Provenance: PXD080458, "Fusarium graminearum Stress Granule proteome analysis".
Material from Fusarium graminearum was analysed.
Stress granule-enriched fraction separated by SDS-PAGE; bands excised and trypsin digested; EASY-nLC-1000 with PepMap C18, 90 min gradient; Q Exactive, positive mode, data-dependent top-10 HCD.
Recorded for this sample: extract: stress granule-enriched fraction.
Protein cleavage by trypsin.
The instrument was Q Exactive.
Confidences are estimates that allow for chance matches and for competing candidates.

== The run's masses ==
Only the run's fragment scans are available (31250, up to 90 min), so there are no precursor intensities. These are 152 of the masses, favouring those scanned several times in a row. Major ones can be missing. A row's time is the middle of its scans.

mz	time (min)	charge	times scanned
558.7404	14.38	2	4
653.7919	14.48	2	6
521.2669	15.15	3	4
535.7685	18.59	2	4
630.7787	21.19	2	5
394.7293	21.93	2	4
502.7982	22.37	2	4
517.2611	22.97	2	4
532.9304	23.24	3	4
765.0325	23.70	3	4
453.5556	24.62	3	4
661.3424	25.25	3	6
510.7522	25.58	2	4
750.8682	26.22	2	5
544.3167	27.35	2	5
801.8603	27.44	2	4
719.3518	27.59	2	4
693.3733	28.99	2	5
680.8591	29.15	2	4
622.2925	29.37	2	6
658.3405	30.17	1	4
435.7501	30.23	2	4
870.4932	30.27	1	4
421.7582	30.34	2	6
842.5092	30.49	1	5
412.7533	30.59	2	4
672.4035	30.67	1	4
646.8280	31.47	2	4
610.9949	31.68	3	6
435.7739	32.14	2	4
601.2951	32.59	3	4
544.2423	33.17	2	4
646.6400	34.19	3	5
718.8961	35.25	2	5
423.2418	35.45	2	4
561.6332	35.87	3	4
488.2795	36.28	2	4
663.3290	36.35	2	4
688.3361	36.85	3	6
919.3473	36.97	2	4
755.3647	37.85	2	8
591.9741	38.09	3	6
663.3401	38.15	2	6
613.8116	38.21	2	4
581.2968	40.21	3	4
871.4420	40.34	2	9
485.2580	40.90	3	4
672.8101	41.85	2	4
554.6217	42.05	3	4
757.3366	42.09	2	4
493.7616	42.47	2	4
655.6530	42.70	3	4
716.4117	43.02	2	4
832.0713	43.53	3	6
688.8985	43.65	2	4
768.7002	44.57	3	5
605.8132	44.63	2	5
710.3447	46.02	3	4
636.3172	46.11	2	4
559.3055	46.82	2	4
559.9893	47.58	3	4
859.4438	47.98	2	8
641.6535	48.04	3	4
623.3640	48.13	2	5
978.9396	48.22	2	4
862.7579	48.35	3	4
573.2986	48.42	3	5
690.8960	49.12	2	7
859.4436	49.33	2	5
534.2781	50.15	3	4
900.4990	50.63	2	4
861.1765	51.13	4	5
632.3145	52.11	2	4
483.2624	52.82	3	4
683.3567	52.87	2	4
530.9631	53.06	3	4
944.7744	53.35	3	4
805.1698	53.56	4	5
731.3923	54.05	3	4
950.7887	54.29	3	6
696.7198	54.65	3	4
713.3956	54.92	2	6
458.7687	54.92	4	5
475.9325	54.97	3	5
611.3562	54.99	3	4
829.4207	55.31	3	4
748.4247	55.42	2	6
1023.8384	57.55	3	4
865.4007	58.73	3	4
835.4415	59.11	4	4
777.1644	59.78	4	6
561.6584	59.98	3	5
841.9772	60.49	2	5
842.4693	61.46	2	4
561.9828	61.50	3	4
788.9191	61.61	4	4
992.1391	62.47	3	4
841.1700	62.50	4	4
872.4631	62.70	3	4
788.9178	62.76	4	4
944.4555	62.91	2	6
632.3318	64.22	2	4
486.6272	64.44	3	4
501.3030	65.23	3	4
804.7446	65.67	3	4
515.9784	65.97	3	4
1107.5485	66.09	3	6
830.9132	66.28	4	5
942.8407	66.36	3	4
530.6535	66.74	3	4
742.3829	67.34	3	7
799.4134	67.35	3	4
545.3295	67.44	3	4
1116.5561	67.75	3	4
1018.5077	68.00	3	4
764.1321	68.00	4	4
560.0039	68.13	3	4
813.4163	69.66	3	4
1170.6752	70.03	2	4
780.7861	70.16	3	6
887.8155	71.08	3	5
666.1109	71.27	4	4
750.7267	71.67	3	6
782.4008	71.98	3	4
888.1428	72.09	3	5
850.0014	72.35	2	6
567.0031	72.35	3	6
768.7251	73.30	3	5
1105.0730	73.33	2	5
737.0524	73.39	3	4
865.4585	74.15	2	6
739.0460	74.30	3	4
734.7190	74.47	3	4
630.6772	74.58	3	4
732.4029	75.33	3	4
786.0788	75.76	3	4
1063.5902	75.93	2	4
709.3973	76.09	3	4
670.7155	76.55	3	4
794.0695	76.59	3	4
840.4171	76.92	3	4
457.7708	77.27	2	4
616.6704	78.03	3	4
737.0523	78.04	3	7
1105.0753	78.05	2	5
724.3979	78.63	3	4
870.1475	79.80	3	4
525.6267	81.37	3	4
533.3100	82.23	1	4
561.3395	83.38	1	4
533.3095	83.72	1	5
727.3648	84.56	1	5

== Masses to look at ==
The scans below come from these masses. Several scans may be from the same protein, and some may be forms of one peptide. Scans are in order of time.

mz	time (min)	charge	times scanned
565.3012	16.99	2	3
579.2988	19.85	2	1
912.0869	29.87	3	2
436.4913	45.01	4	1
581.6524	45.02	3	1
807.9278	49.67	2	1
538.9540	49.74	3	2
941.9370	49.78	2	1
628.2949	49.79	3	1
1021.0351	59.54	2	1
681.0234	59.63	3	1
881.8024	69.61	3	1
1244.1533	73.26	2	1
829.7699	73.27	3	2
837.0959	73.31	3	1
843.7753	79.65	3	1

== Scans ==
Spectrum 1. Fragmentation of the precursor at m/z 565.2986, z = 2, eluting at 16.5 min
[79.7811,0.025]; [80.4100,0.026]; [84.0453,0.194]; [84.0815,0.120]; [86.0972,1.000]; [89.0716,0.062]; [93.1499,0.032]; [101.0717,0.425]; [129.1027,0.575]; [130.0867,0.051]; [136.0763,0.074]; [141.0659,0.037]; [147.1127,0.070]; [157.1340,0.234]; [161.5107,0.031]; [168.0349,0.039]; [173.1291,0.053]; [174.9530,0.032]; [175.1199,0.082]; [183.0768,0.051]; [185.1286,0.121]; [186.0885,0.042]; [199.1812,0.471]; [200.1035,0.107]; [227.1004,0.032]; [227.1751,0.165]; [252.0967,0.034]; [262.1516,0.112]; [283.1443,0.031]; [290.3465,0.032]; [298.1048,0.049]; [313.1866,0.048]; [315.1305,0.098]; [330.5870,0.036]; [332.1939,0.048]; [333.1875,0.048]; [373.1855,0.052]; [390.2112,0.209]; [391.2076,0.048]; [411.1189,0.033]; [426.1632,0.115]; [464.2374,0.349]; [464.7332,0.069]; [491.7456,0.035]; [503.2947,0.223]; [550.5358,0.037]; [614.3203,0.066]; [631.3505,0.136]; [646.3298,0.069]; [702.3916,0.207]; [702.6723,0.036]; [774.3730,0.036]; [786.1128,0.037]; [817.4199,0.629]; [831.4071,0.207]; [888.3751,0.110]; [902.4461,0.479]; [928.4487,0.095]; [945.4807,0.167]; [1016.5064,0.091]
Putative peptide: LAQDAQIQSR 0.90
Source protein: BAR domain-containing protein (FUG_LOCUS511941, A0A679NUG2, Gibberella zeae)
Peak annotations:
  84.0453 Q-NH3 immonium
  86.0972 L/I immonium
  101.0717 Q immonium
  157.1340 a2
  175.1199 y1
  185.1286 b2
  200.1035 int. AQ
  262.1516 y2
  313.1866 b3
  315.1305 int. AQD
  373.1855 y3-NH3
  390.2112 y3
  464.2374 y8-H2O^2
  464.7332 y8-NH3^2
  503.2947 y4
  614.3203 y5-NH3
  631.3505 y5
  702.3916 y6
  817.4199 y7
  928.4487 y8-NH3
  945.4807 y8
  1016.5064 y9
Another precursor seems to contribute: LIAGGAAQNSAR, 2+, precursor 564.81. Ions: b2 227.1751, y3 333.1875, y6 646.3298, y9 831.4071, y10 902.4461

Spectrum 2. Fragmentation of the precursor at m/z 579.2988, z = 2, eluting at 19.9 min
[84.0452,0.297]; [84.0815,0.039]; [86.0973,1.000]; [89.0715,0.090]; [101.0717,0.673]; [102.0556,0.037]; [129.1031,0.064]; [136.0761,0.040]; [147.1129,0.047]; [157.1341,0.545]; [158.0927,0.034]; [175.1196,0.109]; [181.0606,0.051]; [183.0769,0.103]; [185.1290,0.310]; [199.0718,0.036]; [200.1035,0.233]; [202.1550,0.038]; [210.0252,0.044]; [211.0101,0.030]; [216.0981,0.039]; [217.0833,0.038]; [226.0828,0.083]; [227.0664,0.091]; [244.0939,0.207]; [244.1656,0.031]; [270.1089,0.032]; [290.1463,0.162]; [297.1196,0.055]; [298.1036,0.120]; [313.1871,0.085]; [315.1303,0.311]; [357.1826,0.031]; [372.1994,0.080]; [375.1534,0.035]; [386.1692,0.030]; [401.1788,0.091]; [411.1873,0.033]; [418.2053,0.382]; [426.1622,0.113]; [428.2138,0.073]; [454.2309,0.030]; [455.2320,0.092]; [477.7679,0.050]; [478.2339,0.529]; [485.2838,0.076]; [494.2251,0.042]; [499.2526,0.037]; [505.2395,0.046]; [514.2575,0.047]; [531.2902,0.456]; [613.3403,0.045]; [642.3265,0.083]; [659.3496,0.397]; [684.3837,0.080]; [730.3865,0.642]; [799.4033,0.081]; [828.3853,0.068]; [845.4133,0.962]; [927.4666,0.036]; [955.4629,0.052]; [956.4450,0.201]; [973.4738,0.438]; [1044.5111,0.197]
Against scan 1, this peptide measures about 28.00 Da heavier. Recurring here: scan 1's b2, b3 and y1. Moved by the same mass: that scan's y2 to 290.1463, y3 to 418.2053, y4 to 531.2902, y5 to 659.3496, y6 to 730.3865.
Putative peptide: LAQDAQIQS[+27.9949]R 0.90
Source protein: BAR domain-containing protein (FUG_LOCUS511941, A0A679NUG2, Gibberella zeae)
Peak annotations:
  84.0452 Q-NH3 immonium
  86.0973 L/I immonium
  101.0717 Q immonium
  157.1341 a2
  158.0927 y1-NH3
  175.1196 y1
  185.1290 b2
  200.1035 int. AQ
  216.0981 int. QD-CO
  244.0939 int. QD
  290.1463 y2
  313.1871 b3
  315.1303 int. AQD
  357.1826 y6-NH3^2
  386.1692 int. AQDA
  401.1788 y3-NH3
  411.1873 b4-NH3
  418.2053 y3
  428.2138 b4
  478.2339 y8-H2O^2
  499.2526 b5
  531.2902 y4
  642.3265 y5-NH3
  659.3496 y5
  730.3865 y6
  828.3853 y7-NH3
  845.4133 y7
  955.4629 y8-H2O
  956.4450 y8-NH3
  973.4738 y8
  1044.5111 y9

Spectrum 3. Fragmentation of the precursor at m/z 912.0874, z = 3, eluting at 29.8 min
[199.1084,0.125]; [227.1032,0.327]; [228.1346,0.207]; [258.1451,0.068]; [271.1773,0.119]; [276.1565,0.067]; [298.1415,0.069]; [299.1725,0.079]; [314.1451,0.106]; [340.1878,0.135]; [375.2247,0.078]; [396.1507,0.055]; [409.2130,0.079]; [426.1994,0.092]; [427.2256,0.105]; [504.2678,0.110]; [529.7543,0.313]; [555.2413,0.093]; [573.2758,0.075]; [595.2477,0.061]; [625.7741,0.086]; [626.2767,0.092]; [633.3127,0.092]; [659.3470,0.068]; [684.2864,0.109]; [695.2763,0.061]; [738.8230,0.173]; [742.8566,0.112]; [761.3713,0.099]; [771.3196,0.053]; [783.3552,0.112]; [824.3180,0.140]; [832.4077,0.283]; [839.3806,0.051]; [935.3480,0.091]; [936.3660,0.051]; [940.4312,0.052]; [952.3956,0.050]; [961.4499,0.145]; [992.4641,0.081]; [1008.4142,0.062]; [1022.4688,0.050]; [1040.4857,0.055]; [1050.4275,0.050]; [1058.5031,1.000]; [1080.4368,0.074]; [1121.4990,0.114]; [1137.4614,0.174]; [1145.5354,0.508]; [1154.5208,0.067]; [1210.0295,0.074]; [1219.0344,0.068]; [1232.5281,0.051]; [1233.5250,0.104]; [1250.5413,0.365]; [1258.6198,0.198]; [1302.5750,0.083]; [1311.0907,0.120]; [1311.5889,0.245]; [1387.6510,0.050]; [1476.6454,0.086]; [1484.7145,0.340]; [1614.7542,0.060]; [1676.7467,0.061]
Putative peptide: IGGAQNDQAHEEPELSPEAQEEVEK 0.99
Source protein: BAR domain-containing protein (FUG_LOCUS511941, A0A679NUG2, Gibberella zeae)
Peak annotations:
  199.1084 int. EP-CO
  227.1032 int. EP
  228.1346 b3
  258.1451 y2-H2O
  271.1773 a4
  276.1565 y2
  298.1415 int. PEA
  299.1725 b4
  314.1451 int. AQN
  340.1878 int. PEL
  375.2247 y3
  396.1507 int. HEE
  426.1994 int. PEAQ
  504.2678 y4
  529.7543 y9^2
  555.2413 int. PEAQE
  573.2758 y10^2
  625.7741 b12^2
  626.2767 b12^2 iso1
  633.3127 y5
  684.2864 int. PEAQEE
  738.8230 b14^2
  742.8566 y13^2
  761.3713 y6
  832.4077 y7
  940.4312 y16^2
  961.4499 y8
  992.4641 b10
  1040.4857 y9-H2O
  1058.5031 y9
  1121.4990 b11
  1145.5354 y10
  1154.5208 y20^2
  1210.0295 y21-NH3^2
  1232.5281 b12-H2O
  1233.5250 b12-NH3
  1250.5413 b12
  1258.6198 y11
  1302.5750 y24-NH3^2
  1311.0907 y24^2
  1311.5889 y24^2 iso1
  1387.6510 y12
  1476.6454 b14
  1484.7145 y13
  1676.7467 b16

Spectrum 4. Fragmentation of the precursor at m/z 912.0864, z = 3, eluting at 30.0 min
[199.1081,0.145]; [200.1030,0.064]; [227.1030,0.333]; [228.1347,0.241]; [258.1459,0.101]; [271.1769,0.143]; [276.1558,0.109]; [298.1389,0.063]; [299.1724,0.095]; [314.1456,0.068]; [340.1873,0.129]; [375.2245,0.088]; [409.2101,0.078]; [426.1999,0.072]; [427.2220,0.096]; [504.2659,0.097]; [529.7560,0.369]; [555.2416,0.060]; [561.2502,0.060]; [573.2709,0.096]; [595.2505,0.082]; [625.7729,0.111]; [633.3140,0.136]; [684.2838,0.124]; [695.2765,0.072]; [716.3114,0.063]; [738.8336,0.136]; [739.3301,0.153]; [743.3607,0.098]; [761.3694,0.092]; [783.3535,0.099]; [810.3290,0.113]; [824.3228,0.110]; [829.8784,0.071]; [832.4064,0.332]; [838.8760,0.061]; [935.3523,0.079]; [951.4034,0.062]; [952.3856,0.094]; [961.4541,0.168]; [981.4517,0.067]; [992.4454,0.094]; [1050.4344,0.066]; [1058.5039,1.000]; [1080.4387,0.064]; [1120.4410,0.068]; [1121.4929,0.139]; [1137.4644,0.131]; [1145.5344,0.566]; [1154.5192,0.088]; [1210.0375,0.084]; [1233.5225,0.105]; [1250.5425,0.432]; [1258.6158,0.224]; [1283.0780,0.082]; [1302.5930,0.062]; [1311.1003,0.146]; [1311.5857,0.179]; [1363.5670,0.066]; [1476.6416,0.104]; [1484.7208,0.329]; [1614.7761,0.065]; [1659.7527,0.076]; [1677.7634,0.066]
The same precursor as scan 3 and at about the same time. Recurring here: scan 3's y9, y9^2, y10, y10^2, y11, y13, y20^2 and y24^2.
Putative peptide: IGGAQNDQAHEEPELSPEAQEEVEK 0.99
Source protein: BAR domain-containing protein (FUG_LOCUS511941, A0A679NUG2, Gibberella zeae)
Peak annotations:
  199.1081 int. EP-CO
  200.1030 int. AQ
  227.1030 int. EP
  228.1347 b3
  258.1459 y2-H2O
  271.1769 a4
  276.1558 y2
  298.1389 int. PEA
  299.1724 b4
  314.1456 int. AQN
  340.1873 int. PEL
  375.2245 y3
  426.1999 int. PEAQ
  427.2220 int. PELS
  504.2659 y4
  529.7560 y9^2
  555.2416 int. PEAQE
  561.2502 b11^2
  573.2709 y10^2
  625.7729 b12^2
  633.3140 y5
  684.2838 int. PEAQEE
  738.8336 b14^2
  739.3301 b14^2 iso1
  743.3607 y6-H2O
  761.3694 y6
  829.8784 b16-H2O^2
  832.4064 y7
  838.8760 b16^2
  961.4541 y8
  992.4454 b10
  1058.5039 y9
  1121.4929 b11
  1145.5344 y10
  1154.5192 y20^2
  1210.0375 y21-NH3^2
  1233.5225 b12-NH3
  1250.5425 b12
  1258.6158 y11
  1302.5930 y24-NH3^2
  1311.1003 y24^2
  1476.6416 b14
  1484.7208 y13
  1659.7527 b16-NH3

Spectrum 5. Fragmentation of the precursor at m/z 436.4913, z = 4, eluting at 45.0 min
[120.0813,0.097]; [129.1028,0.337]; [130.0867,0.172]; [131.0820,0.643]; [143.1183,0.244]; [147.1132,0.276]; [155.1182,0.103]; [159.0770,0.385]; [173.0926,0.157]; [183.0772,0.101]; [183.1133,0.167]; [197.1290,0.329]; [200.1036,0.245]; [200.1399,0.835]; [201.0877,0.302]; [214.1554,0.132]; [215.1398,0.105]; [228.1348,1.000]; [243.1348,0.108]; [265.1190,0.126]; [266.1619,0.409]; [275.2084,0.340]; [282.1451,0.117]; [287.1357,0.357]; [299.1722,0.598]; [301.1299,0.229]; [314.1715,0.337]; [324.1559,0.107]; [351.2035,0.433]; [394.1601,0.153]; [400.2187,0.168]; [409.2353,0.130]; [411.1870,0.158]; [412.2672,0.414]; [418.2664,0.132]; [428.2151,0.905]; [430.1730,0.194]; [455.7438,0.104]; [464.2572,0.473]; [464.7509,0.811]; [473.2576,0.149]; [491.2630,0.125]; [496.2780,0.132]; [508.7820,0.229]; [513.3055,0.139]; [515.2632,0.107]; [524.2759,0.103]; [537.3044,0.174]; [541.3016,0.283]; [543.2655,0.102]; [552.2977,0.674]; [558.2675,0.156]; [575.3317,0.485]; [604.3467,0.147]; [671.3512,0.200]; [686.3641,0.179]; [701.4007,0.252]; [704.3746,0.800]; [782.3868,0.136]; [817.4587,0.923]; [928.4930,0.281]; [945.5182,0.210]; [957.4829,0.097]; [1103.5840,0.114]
Putative peptide: NLAELVSAQIEYHKK 0.99
Source protein: BAR domain-containing protein (FUG_LOCUS511941, A0A679NUG2, Gibberella zeae)
Peak annotations:
  129.1028 y1-H2O
  130.0867 y1-NH3
  131.0820 int. SA-CO
  147.1132 y1
  159.0770 int. SA
  173.0926 int. AE-CO
  183.0772 int. AE-H2O
  200.1036 int. AQ
  200.1399 a2
  201.0877 int. AE
  215.1398 int. EL-CO
  228.1348 b2
  243.1348 int. EL
  266.1619 int. HK
  275.2084 y2
  282.1451 b3-NH3
  287.1357 int. SAQ
  299.1722 b3
  301.1299 int. YH
  314.1715 int. LAE
  400.2187 a4
  409.2353 y6^2
  411.1870 b4-NH3
  412.2672 y3
  428.2151 b4
  430.1730 int. EYH
  464.2572 y7-H2O^2
  464.7509 y7-NH3^2
  473.2576 y7^2
  508.7820 y8^2
  513.3055 a5
  524.2759 b5-NH3
  541.3016 b5
  552.2977 y9^2
  558.2675 int. EYHK
  575.3317 y4
  686.3641 y5-H2O
  704.3746 y5
  817.4587 y6
  928.4930 y7-NH3
  945.5182 y7
  1103.5840 y9

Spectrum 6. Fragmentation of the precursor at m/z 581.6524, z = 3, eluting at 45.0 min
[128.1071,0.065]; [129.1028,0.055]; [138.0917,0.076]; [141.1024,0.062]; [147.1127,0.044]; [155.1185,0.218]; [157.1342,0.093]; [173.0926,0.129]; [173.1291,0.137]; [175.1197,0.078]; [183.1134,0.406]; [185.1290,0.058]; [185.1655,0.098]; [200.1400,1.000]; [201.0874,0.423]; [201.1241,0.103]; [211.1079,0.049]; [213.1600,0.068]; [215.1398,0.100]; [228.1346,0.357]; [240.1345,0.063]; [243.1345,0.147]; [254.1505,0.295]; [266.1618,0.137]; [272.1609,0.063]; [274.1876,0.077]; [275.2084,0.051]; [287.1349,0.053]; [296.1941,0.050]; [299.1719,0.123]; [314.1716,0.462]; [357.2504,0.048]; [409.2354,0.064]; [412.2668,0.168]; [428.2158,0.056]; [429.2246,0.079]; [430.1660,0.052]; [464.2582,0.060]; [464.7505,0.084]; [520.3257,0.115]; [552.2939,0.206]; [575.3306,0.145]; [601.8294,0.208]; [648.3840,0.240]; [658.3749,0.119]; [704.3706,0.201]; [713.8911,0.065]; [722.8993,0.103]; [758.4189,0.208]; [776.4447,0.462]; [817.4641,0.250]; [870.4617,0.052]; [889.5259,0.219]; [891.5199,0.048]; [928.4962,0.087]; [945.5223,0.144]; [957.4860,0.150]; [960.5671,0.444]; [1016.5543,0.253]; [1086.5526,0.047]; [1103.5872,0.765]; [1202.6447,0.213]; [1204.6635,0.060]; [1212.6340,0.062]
The same neutral mass as scan 5, in a different charge state and at about the same time. The peaks in common include that scan's y3, y4, y5, y6, y6^2, y7, y9 and y9^2.
Putative peptide: NLAELVSAQIEYHKK 0.99
Source protein: BAR domain-containing protein (FUG_LOCUS511941, A0A679NUG2, Gibberella zeae)
Peak annotations:
  129.1028 y1-H2O
  147.1127 y1
  157.1342 int. LA-CO
  173.0926 int. AE-CO
  185.1290 int. LA
  185.1655 int. LV-CO
  200.1400 a2
  201.0874 int. AE
  211.1079 b2-NH3
  213.1600 int. LV
  215.1398 int. EL-CO
  228.1346 b2
  243.1345 int. EL
  266.1618 int. HK
  275.2084 y2
  287.1349 int. SAQ
  299.1719 b3
  314.1716 int. LAE
  409.2354 y6^2
  412.2668 y3
  428.2158 b4
  429.2246 int. YHK
  464.2582 y7-H2O^2
  464.7505 y7-NH3^2
  552.2939 y9^2
  575.3306 y4
  601.8294 y10^2
  658.3749 y11^2
  704.3706 y5
  713.8911 y12-H2O^2
  722.8993 y12^2
  758.4189 y13^2
  817.4641 y6
  928.4962 y7-NH3
  945.5223 y7
  1016.5543 y8
  1086.5526 y9-NH3
  1103.5872 y9
  1202.6447 y10
Another precursor seems to contribute: VTALQQFVVR, 2+, precursor 580.84. Ions: y1 175.1197, b2 201.1241, b3 272.1609, y2 274.1876, y4 520.3257, y5 648.3840, y6 776.4447, y7 889.5259, y8 960.5671

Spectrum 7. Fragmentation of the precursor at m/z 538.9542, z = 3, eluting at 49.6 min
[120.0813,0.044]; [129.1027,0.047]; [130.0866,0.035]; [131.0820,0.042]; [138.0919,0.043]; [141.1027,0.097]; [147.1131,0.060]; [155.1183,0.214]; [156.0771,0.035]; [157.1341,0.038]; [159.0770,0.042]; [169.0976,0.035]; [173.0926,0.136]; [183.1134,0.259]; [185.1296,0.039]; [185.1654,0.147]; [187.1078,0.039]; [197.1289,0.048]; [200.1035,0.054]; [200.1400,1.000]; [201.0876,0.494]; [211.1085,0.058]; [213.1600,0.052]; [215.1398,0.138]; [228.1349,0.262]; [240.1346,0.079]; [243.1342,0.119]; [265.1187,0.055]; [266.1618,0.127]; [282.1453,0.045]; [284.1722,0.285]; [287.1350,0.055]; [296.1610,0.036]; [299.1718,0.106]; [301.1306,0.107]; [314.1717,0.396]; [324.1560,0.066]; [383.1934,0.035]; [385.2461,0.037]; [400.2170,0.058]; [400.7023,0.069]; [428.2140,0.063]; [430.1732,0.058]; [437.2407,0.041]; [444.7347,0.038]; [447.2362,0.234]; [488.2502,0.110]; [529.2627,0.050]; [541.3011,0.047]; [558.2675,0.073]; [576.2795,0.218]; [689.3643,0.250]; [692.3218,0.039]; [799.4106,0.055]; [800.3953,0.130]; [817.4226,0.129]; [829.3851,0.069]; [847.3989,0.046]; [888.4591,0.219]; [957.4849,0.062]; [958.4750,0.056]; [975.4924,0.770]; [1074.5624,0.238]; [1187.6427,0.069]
Relative to scan 6, this peptide measures about 128.09 Da lighter. Recurring here: scan 6's b2, b3, b4 and y1. Moved by the same mass: scan 6's y3 to 284.1722 (y2 here), y4 to 447.2362 (y3 here), y5 to 576.2795 (y4 here), y6 to 689.3643 (y5 here), y7 to 817.4226 (y6 here).
Putative peptide: NLAELVSAQIEYHK 0.99
Source protein: BAR domain-containing protein (FUG_LOCUS511941, A0A679NUG2, Gibberella zeae)
Peak annotations:
  129.1027 y1-H2O
  130.0866 y1-NH3
  131.0820 int. SA-CO
  147.1131 y1
  157.1341 int. LA-CO
  159.0770 int. SA
  169.0976 int. VS-H2O
  173.0926 int. AE-CO
  185.1296 int. LA
  185.1654 int. LV-CO
  187.1078 int. VS
  200.1035 int. AQ
  200.1400 a2
  201.0876 int. AE
  211.1085 b2-NH3
  213.1600 int. LV
  215.1398 int. EL-CO
  228.1349 b2
  243.1342 int. EL
  266.1618 y2-H2O
  282.1453 b3-NH3
  284.1722 y2
  287.1350 int. SAQ
  296.1610 int. LAE-H2O
  299.1718 b3
  301.1306 int. YH
  314.1717 int. LAE
  400.2170 a4
  400.7023 y6-NH3^2
  428.2140 b4
  430.1732 int. EYH
  444.7347 y7^2
  447.2362 y3
  488.2502 y8^2
  541.3011 b5
  558.2675 y4-H2O
  576.2795 y4
  689.3643 y5
  799.4106 y6-H2O
  800.3953 y6-NH3
  817.4226 y6
  888.4591 y7
  957.4849 y8-H2O
  975.4924 y8
  1074.5624 y9
  1187.6427 y10

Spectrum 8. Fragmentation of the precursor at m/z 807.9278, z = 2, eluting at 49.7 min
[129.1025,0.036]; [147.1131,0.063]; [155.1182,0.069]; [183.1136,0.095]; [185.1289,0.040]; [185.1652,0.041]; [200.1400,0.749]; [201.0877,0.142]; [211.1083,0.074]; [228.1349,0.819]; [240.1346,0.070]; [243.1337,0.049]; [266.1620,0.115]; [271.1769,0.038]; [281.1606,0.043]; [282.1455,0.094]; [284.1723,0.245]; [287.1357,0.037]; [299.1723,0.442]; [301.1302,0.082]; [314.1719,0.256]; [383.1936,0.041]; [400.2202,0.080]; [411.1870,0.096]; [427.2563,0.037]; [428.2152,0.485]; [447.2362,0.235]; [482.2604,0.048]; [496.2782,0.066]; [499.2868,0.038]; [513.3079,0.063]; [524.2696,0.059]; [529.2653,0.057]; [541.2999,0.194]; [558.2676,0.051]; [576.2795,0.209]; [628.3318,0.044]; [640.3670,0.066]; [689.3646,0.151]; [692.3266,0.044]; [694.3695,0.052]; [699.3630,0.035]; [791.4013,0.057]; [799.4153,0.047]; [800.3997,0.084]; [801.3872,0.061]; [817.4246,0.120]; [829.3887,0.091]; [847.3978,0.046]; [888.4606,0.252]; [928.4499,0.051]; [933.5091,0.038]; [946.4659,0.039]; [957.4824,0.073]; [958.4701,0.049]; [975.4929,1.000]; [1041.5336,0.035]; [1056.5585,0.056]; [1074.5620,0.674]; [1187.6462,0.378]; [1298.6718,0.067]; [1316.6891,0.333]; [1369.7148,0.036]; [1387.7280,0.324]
Same neutral mass as scan 7, at another charge and at about the same time. Recurring here: that scan's y3, y4, y5, y6, y7, y8, y9 and y10.
Putative peptide: NLAELVSAQIEYHK 0.99
Source protein: BAR domain-containing protein (FUG_LOCUS511941, A0A679NUG2, Gibberella zeae)
Peak annotations:
  129.1025 y1-H2O
  147.1131 y1
  185.1289 int. LA
  200.1400 a2
  201.0877 int. AE
  211.1083 b2-NH3
  228.1349 b2
  243.1337 int. EL
  266.1620 y2-H2O
  271.1769 a3
  281.1606 b3-H2O
  282.1455 b3-NH3
  284.1723 y2
  287.1357 int. SAQ
  299.1723 b3
  301.1302 int. YH
  314.1719 int. LAE
  400.2202 a4
  411.1870 b4-NH3
  427.2563 int. LAEL
  428.2152 b4
  447.2362 y3
  513.3079 a5
  524.2696 b5-NH3
  541.2999 b5
  558.2676 y4-H2O
  576.2795 y4
  640.3670 b6
  689.3646 y5
  694.3695 y12^2
  799.4153 precursor-NH3^2
  800.3997 y6-NH3
  817.4246 y6
  888.4606 y7
  957.4824 y8-H2O
  958.4701 y8-NH3
  975.4929 y8
  1056.5585 y9-H2O
  1074.5620 y9
  1187.6462 y10
  1298.6718 y11-H2O
  1316.6891 y11
  1369.7148 y12-H2O
  1387.7280 y12

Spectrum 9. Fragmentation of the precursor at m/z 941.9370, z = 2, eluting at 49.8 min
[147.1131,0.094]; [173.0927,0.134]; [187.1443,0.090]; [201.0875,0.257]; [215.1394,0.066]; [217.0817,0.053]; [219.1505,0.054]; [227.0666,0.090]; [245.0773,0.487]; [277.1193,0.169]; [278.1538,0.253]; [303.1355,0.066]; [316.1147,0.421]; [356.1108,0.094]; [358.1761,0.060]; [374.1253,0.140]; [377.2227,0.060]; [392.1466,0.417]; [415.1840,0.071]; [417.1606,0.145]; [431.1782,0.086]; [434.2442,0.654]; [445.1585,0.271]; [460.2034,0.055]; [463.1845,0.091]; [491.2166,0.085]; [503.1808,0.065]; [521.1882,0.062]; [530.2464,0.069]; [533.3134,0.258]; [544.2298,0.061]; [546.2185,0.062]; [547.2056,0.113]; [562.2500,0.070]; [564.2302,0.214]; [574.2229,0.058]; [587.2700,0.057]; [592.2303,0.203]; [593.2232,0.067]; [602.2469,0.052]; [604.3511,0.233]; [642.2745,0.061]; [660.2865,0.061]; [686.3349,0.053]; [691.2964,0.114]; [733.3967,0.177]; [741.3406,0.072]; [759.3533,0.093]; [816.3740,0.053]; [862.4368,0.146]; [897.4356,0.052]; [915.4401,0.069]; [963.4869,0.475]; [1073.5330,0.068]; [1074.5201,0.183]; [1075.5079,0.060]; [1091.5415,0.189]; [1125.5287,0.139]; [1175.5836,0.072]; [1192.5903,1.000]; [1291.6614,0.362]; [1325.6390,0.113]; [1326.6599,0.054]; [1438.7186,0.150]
Putative peptide: AEDEFVTQTEEAVGVMK 0.99
Source protein: BAR domain-containing protein (FUG_LOCUS511941, A0A679NUG2, Gibberella zeae)
Peak annotations:
  147.1131 y1
  173.0927 a2
  201.0875 b2
  217.0817 int. ED-CO
  227.0666 int. ED-H2O
  245.0773 int. ED
  277.1193 int. EF
  278.1538 y2
  316.1147 b3
  377.2227 y3
  392.1466 int. DEF
  417.1606 a4
  431.1782 int. TEEA
  434.2442 y4
  445.1585 b4
  460.2034 int. TQTE
  491.2166 int. DEFV
  521.1882 int. EDEF
  533.3134 y5
  564.2302 a5
  592.2303 b5
  604.3511 y6
  691.2964 b6
  733.3967 y7
  862.4368 y8
  963.4869 y9
  1073.5330 y10-H2O
  1074.5201 y10-NH3
  1091.5415 y10
  1192.5903 y11
  1291.6614 y12
  1438.7186 y13

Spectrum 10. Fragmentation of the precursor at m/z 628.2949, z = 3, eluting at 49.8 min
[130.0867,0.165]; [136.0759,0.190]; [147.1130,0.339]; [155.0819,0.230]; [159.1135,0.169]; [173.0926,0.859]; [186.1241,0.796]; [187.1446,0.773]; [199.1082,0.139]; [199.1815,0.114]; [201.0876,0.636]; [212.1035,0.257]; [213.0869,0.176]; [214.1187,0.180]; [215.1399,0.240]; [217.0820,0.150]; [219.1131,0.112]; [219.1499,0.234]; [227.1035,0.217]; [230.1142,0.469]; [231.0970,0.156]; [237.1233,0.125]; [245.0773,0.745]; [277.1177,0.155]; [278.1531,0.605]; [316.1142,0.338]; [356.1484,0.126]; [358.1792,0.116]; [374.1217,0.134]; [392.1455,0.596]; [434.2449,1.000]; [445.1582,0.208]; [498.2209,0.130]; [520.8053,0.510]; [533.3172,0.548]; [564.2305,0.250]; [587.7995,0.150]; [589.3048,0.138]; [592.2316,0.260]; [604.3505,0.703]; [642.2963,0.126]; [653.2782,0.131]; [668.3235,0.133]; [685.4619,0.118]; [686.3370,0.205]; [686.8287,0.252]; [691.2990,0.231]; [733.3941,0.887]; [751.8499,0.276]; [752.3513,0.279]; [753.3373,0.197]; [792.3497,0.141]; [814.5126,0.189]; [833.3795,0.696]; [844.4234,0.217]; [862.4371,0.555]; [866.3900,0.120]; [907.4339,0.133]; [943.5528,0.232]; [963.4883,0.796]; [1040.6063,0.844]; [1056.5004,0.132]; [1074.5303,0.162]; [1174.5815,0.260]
The same neutral mass as scan 9, at another charge and at about the same time. Recurring here: that scan's y1, y2, y4, y5, y6, y7, y8 and y9.
Putative peptide: AEDEFVTQTEEAVGVMK 0.99
Source protein: BAR domain-containing protein (FUG_LOCUS511941, A0A679NUG2, Gibberella zeae)
Peak annotations:
  130.0867 y1-NH3
  147.1130 y1
  173.0926 a2
  201.0876 b2
  212.1035 int. TQ-H2O
  213.0869 int. TE-H2O
  217.0820 int. ED-CO
  230.1142 int. TQ
  231.0970 int. TE
  245.0773 int. ED
  277.1177 int. EF
  278.1531 y2
  316.1142 b3
  374.1217 int. EDE
  392.1455 int. DEF
  434.2449 y4
  445.1582 b4
  533.3172 y5
  564.2305 a5
  587.7995 y11-H2O^2
  592.2316 b5
  604.3505 y6
  691.2990 b6
  733.3941 y7
  792.3497 b7
  833.3795 y15-NH3^2
  844.4234 y8-H2O
  862.4371 y8
  963.4883 y9
  1074.5303 y10-NH3
  1174.5815 y11-H2O

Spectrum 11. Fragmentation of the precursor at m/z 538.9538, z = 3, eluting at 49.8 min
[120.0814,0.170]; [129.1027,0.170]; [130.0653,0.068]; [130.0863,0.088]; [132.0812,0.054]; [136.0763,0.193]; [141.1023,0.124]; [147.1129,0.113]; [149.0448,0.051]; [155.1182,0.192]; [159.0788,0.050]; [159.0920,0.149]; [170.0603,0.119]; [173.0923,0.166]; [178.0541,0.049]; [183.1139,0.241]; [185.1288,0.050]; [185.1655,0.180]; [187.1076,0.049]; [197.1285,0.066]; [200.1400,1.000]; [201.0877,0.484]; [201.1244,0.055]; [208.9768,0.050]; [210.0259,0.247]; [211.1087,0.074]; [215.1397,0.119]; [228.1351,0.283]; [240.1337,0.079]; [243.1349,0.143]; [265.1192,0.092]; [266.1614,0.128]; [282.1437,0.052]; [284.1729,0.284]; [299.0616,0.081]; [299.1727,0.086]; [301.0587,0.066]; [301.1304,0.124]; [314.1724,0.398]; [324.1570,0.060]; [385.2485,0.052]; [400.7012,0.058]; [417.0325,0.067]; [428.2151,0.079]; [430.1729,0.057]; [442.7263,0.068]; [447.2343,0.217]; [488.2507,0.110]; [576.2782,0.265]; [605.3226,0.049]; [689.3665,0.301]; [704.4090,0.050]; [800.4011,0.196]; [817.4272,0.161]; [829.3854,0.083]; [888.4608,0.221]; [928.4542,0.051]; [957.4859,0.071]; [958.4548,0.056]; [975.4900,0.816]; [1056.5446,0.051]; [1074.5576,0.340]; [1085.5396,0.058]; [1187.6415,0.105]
The same precursor as scan 7 and at about the same time. Recurring here: that scan's y4, y5, y6, y7, y8, y8^2, y9 and y10.
Putative peptide: NLAELVSAQIEYHK 0.99
Source protein: BAR domain-containing protein (FUG_LOCUS511941, A0A679NUG2, Gibberella zeae)
Peak annotations:
  129.1027 y1-H2O
  130.0863 y1-NH3
  136.0763 Y immonium
  147.1129 y1
  159.0788 int. SA
  173.0923 int. AE-CO
  185.1288 int. LA
  187.1076 int. VS
  200.1400 a2
  201.0877 int. AE
  211.1087 b2-NH3
  215.1397 int. EL-CO
  228.1351 b2
  243.1349 int. EL
  266.1614 y2-H2O
  282.1437 b3-NH3
  284.1729 y2
  299.1727 b3
  301.1304 int. YH
  314.1724 int. LAE
  400.7012 y6-NH3^2
  428.2151 b4
  430.1729 int. EYH
  447.2343 y3
  488.2507 y8^2
  576.2782 y4
  689.3665 y5
  800.4011 y6-NH3
  817.4272 y6
  888.4608 y7
  957.4859 y8-H2O
  958.4548 y8-NH3
  975.4900 y8
  1056.5446 y9-H2O
  1074.5576 y9
  1187.6415 y10

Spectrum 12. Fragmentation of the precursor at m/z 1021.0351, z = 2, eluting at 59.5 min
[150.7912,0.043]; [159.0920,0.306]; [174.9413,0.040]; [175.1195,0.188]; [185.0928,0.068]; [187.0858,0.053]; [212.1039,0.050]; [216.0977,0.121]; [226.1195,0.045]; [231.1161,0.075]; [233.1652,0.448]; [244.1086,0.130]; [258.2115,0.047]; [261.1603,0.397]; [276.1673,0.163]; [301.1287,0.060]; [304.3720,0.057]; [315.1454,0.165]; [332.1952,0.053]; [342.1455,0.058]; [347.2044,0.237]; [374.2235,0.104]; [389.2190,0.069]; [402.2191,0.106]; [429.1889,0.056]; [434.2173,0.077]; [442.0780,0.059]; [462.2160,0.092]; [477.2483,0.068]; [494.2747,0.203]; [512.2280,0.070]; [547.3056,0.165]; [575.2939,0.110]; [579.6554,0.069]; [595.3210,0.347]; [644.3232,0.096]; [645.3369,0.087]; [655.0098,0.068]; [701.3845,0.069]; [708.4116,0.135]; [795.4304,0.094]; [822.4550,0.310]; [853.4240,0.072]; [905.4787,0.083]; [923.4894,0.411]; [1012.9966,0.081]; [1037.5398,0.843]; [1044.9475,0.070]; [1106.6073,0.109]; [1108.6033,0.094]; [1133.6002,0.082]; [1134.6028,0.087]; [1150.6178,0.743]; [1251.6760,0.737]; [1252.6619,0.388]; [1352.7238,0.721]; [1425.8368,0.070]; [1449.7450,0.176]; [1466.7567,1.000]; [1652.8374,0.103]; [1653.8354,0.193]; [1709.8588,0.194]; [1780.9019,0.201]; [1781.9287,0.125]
Putative peptide: FLAGWNTTLNTNLTFATR 0.90
Source protein: BAR domain-containing protein (FUG_LOCUS511941, A0A679NUG2, Gibberella zeae)
Peak annotations:
  159.0920 W immonium
  175.1195 y1
  216.0977 int. NT
  233.1652 a2
  244.1086 int. GW
  261.1603 b2
  276.1673 y2
  301.1287 int. WN
  315.1454 int. AGW
  332.1952 b3
  347.2044 y3
  389.2190 b4
  429.1889 int. AGWN
  477.2483 y4-NH3
  494.2747 y4
  547.3056 a5
  575.2939 b5
  595.3210 y5
  708.4116 y6
  822.4550 y7
  905.4787 y8-H2O
  923.4894 y8
  1037.5398 y9
  1133.6002 y10-NH3
  1134.6028 y10-NH3 iso1
  1150.6178 y10
  1251.6760 y11
  1352.7238 y12
  1449.7450 y13-NH3
  1466.7567 y13
  1652.8374 y14
  1653.8354 y14 iso1
  1709.8588 y15
  1780.9019 y16

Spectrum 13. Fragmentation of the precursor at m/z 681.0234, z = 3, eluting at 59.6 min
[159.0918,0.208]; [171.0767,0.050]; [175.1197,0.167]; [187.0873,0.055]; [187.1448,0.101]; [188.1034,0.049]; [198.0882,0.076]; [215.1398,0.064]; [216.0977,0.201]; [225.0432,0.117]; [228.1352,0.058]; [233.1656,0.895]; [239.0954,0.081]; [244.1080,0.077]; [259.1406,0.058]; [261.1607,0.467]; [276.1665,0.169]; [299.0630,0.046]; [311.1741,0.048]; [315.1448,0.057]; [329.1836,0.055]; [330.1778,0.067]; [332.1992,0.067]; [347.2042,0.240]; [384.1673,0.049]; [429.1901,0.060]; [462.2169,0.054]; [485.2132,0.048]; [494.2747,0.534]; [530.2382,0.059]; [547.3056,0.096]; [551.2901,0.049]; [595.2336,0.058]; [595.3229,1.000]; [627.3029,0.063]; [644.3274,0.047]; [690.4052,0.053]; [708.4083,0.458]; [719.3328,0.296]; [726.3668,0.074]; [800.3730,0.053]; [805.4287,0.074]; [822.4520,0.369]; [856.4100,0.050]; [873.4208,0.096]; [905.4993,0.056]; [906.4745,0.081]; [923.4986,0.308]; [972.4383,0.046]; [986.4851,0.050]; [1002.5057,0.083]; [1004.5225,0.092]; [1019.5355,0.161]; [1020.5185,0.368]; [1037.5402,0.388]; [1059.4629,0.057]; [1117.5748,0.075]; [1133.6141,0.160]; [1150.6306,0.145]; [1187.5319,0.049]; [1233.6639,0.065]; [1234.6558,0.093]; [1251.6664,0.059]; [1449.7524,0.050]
Same neutral mass as scan 12, in a different charge state and at about the same time. Shared peaks include that scan's y4, y5, y6, y7, y8, y9, y10 and y11.
Putative peptide: FLAGWNTTLNTNLTFATR 0.99
Source protein: BAR domain-containing protein (FUG_LOCUS511941, A0A679NUG2, Gibberella zeae)
Peak annotations:
  159.0918 W immonium
  175.1197 y1
  187.1448 int. TL-CO
  188.1034 int. NT-CO
  198.0882 int. NT-H2O
  215.1398 int. TL
  216.0977 int. NT
  228.1352 int. LN
  233.1656 a2
  244.1080 int. GW
  259.1406 y2-NH3
  261.1607 b2
  276.1665 y2
  311.1741 int. TLN-H2O
  315.1448 int. AGW
  329.1836 int. TLN
  330.1778 y3-NH3
  332.1992 b3
  347.2042 y3
  429.1901 int. AGWN
  494.2747 y4
  595.3229 y5
  690.4052 y6-H2O
  708.4083 y6
  805.4287 y7-NH3
  822.4520 y7
  873.4208 b8-H2O
  905.4993 y8-H2O
  906.4745 y8-NH3
  923.4986 y8
  1004.5225 b9
  1019.5355 y9-H2O
  1020.5185 y9-NH3
  1037.5402 y9
  1150.6306 y10
  1233.6639 y11-H2O
  1234.6558 y11-NH3
  1251.6664 y11
  1449.7524 y13-NH3

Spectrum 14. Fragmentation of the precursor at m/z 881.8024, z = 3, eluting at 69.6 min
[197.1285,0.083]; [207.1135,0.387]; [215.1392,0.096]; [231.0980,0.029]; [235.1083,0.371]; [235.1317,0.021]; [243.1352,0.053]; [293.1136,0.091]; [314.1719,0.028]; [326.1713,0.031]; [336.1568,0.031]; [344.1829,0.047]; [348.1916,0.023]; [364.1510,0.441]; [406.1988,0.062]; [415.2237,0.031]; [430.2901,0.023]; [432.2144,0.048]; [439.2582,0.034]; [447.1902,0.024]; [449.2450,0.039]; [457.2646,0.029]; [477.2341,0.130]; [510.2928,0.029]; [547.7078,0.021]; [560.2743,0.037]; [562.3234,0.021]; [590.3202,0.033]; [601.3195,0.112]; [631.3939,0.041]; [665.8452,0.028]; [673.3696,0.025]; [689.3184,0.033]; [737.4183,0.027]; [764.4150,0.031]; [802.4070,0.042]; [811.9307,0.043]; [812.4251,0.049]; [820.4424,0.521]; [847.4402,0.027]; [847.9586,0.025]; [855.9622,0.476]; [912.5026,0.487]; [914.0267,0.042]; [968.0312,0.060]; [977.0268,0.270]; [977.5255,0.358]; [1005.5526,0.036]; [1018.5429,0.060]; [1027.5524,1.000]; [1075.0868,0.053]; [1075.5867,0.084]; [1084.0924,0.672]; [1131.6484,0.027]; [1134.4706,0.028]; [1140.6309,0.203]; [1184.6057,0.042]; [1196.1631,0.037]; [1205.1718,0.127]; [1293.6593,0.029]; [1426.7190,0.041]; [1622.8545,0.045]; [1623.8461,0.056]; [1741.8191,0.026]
Putative peptide: AYEILTELAPVIEGLQSEQEVRR 0.99
Source protein: BAR domain-containing protein (FUG_LOCUS511941, A0A679NUG2, Gibberella zeae)
Peak annotations:
  197.1285 int. PV
  207.1135 a2
  215.1392 int. LT
  231.0980 int. TE
  235.1083 b2
  243.1352 int. EI
  293.1136 int. YE
  314.1719 int. ELA
  326.1713 int. LTE-H2O
  336.1568 a3
  344.1829 int. LTE
  364.1510 b3
  406.1988 int. YEI
  430.2901 y3
  439.2582 int. PVIE
  457.2646 int. EILT
  477.2341 b4
  562.3234 a5
  590.3202 b5
  601.3195 y10^2
  665.8452 y11^2
  802.4070 b7-H2O
  811.9307 y14-NH3^2
  812.4251 y14-NH3^2 iso1
  820.4424 y14^2
  855.9622 y15^2
  912.5026 y16^2
  977.0268 y17^2
  977.5255 y17^2 iso1
  1018.5429 y18-H2O^2
  1027.5524 y18^2
  1075.0868 y19-H2O^2
  1075.5867 y19-NH3^2
  1084.0924 y19^2
  1140.6309 y20^2
  1184.6057 y10-NH3
  1622.8545 y14-NH3
  1623.8461 y14-NH3 iso1

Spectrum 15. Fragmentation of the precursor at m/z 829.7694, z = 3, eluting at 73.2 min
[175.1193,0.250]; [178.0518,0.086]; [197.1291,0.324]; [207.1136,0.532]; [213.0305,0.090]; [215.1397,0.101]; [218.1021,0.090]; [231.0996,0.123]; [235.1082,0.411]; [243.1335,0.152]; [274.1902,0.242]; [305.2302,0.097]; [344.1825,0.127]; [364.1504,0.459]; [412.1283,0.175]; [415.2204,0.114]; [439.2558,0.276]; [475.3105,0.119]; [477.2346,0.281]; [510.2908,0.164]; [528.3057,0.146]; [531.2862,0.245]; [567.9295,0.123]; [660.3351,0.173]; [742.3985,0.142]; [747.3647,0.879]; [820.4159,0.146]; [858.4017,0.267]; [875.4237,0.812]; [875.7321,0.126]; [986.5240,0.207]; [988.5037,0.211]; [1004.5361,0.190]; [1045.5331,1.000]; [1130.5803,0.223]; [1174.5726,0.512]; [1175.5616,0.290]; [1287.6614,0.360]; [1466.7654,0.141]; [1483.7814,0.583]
Relative to scan 14, the neutral mass is about 156.10 Da lighter. Shared peaks include that scan's b2, b3 and b4. Shifted by that mass, divided by the ion's charge: scan 14's y3 to 274.1902 (y2 here), y14^2 to 742.3985 (y13^2 here).
Putative peptide: AYEILTELAPVIEGLQSEQEVR 0.99
Source protein: BAR domain-containing protein (FUG_LOCUS511941, A0A679NUG2, Gibberella zeae)
Peak annotations:
  175.1193 y1
  197.1291 int. PV
  207.1136 a2
  215.1397 int. LT
  231.0996 int. TE
  235.1082 b2
  243.1335 int. EI
  274.1902 y2
  344.1825 int. LTE
  364.1504 b3
  415.2204 int. TELA
  439.2558 int. PVIE
  477.2346 b4
  531.2862 y4
  660.3351 y5
  742.3985 y13^2
  747.3647 y6
  820.4159 b7
  858.4017 y7-NH3
  875.4237 y7
  986.5240 b9-H2O
  988.5037 y8
  1004.5361 b9
  1045.5331 y9
  1174.5726 y10
  1287.6614 y11
  1466.7654 y13-NH3
  1483.7814 y13

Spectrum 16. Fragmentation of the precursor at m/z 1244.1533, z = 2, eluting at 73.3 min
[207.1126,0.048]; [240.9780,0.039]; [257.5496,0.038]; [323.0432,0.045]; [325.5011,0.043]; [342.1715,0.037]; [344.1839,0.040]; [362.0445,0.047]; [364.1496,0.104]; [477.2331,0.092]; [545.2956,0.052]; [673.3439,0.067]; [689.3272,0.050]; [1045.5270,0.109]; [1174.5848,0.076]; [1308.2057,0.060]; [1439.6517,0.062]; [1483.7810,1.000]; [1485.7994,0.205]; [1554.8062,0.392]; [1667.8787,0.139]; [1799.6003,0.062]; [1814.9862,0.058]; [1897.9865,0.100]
Same neutral mass as scan 15, in a different charge state and at about the same time. Recurring here: that scan's b3, b4, y9, y10 and y13.
Putative peptide: AYEILTELAPVIEGLQSEQEVR 0.90
Source protein: BAR domain-containing protein (FUG_LOCUS511941, A0A679NUG2, Gibberella zeae)
Peak annotations:
  207.1126 a2
  344.1839 int. LTE
  364.1496 b3
  477.2331 b4
  1045.5270 y9
  1174.5848 y10
  1483.7810 y13
  1554.8062 y14
  1667.8787 y15
  1897.9865 y17

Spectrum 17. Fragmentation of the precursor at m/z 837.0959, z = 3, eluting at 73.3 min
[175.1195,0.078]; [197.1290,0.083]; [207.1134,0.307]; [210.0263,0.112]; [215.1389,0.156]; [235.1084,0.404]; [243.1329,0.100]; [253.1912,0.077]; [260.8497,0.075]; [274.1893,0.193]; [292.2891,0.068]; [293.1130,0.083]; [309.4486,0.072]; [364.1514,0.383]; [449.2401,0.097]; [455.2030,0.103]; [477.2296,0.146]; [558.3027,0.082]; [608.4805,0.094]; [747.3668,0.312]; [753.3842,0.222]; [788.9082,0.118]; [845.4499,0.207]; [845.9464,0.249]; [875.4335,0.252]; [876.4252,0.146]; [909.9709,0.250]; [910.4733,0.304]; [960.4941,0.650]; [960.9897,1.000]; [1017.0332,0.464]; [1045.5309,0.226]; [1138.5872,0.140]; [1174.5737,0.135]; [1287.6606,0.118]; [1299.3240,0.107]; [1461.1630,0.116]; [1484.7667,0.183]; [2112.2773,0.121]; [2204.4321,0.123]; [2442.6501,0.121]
Putative peptide: unidentified

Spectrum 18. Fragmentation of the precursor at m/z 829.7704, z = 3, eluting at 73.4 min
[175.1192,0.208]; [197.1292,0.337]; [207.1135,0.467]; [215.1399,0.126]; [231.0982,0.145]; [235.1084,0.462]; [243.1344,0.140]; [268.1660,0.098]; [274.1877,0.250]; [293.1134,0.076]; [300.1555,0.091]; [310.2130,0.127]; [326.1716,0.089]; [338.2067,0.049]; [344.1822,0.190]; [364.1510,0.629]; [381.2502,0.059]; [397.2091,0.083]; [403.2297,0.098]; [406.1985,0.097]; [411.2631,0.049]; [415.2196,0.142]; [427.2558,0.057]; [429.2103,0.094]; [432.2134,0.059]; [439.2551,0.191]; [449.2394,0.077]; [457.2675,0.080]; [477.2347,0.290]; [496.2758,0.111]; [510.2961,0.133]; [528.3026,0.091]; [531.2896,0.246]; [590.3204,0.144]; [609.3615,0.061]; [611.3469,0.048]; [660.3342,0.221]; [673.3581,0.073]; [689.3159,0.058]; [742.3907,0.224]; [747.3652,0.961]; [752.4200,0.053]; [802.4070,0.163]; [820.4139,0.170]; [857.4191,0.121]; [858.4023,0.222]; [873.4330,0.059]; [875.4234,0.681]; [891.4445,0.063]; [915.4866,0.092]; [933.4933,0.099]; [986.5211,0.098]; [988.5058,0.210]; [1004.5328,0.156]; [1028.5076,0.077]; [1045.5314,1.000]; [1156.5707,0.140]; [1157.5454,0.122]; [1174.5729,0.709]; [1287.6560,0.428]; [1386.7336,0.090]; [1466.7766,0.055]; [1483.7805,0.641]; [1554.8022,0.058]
The same neutral mass as scan 16, at another charge and at about the same time. The peaks in common include scan 16's b3, b4, y9, y10, y13 and y14.
Putative peptide: AYEILTELAPVIEGLQSEQEVR 0.99
Source protein: BAR domain-containing protein (FUG_LOCUS511941, A0A679NUG2, Gibberella zeae)
Peak annotations:
  175.1192 y1
  197.1292 int. PV
  207.1135 a2
  215.1399 int. LT
  231.0982 int. TE
  235.1084 b2
  243.1344 int. EI
  268.1660 int. APV
  274.1877 y2
  293.1134 int. YE
  300.1555 int. IEG
  310.2130 int. PVI
  326.1716 int. LTE-H2O
  344.1822 int. LTE
  364.1510 b3
  381.2502 int. LAPV
  403.2297 y3
  406.1985 int. YEI
  415.2196 int. TELA
  429.2103 y7-H2O^2
  439.2551 int. PVIE
  449.2394 a4
  457.2675 int. EILT
  477.2347 b4
  496.2758 int. PVIEG
  531.2896 y4
  590.3204 b5
  609.3615 int. PVIEGL
  660.3342 y5
  673.3581 b6-H2O
  742.3907 y13^2
  747.3652 y6
  802.4070 b7-H2O
  820.4139 b7
  857.4191 y7-H2O
  858.4023 y7-NH3
  875.4234 y7
  915.4866 b8-H2O
  933.4933 b8
  986.5211 b9-H2O
  988.5058 y8
  1004.5328 b9
  1028.5076 y9-NH3
  1045.5314 y9
  1156.5707 y10-H2O
  1157.5454 y10-NH3
  1174.5729 y10
  1287.6560 y11
  1386.7336 y12
  1483.7805 y13
  1554.8022 y14

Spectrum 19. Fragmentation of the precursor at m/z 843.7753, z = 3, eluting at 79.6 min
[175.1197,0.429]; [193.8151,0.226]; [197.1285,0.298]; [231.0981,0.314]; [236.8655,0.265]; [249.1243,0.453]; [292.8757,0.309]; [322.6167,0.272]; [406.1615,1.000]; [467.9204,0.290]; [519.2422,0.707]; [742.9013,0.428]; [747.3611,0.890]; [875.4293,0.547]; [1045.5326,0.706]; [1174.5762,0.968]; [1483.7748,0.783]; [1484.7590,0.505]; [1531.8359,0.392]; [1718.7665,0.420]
Putative peptide: [+42.0106]-AYEILTELAPVIEGLQSEQEVR 0.35
Source protein: BAR domain-containing protein (FUG_LOCUS511941, A0A679NUG2, Gibberella zeae), if the peptide is right
Peak annotations:
  175.1197 y1
  197.1285 int. PV
  231.0981 int. TE
  249.1243 a2
  406.1615 b3
  519.2422 b4
  747.3611 y6
  875.4293 y7
  1045.5326 y9
  1174.5762 y10
  1483.7748 y13
  1484.7590 b13

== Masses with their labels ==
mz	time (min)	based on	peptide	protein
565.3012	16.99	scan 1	LAQDAQIQSR	BAR domain-containing protein (A0A679NUG2)
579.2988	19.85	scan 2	LAQDAQIQS[+27.9949]R	BAR domain-containing protein (A0A679NUG2)
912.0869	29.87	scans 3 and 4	IGGAQNDQAHEEPELSPEAQEEVEK	BAR domain-containing protein (A0A679NUG2)
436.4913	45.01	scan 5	NLAELVSAQIEYHKK	BAR domain-containing protein (A0A679NUG2)
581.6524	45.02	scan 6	NLAELVSAQIEYHKK	BAR domain-containing protein (A0A679NUG2)
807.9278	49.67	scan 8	NLAELVSAQIEYHK	BAR domain-containing protein (A0A679NUG2)
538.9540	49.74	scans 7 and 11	NLAELVSAQIEYHK	BAR domain-containing protein (A0A679NUG2)
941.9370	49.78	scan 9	AEDEFVTQTEEAVGVMK	BAR domain-containing protein (A0A679NUG2)
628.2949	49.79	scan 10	AEDEFVTQTEEAVGVMK	BAR domain-containing protein (A0A679NUG2)
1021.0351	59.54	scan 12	FLAGWNTTLNTNLTFATR	BAR domain-containing protein (A0A679NUG2)
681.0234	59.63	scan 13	FLAGWNTTLNTNLTFATR	BAR domain-containing protein (A0A679NUG2)
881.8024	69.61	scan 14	AYEILTELAPVIEGLQSEQEVRR	BAR domain-containing protein (A0A679NUG2)
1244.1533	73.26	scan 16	AYEILTELAPVIEGLQSEQEVR	BAR domain-containing protein (A0A679NUG2)
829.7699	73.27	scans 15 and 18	AYEILTELAPVIEGLQSEQEVR	BAR domain-containing protein (A0A679NUG2)
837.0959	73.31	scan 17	unknown	-
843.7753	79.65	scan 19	[+42.0106]-AYEILTELAPVIEGLQSEQEVR (only a guess)	BAR domain-containing protein (A0A679NUG2), if the peptide is right

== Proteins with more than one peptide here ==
- Scans 1, 2, 3, 4, 5, 6, 7, 8, 9, 10, 11, 12, 13, 14, 15, 16 and 18: 8 peptides of BAR domain-containing protein (FUG_LOCUS511941, A0A679NUG2, Gibberella zeae). These scans cover residues 177-204, 230-271 and 282-319 of its 323 residues. Scan 19 may belong here too.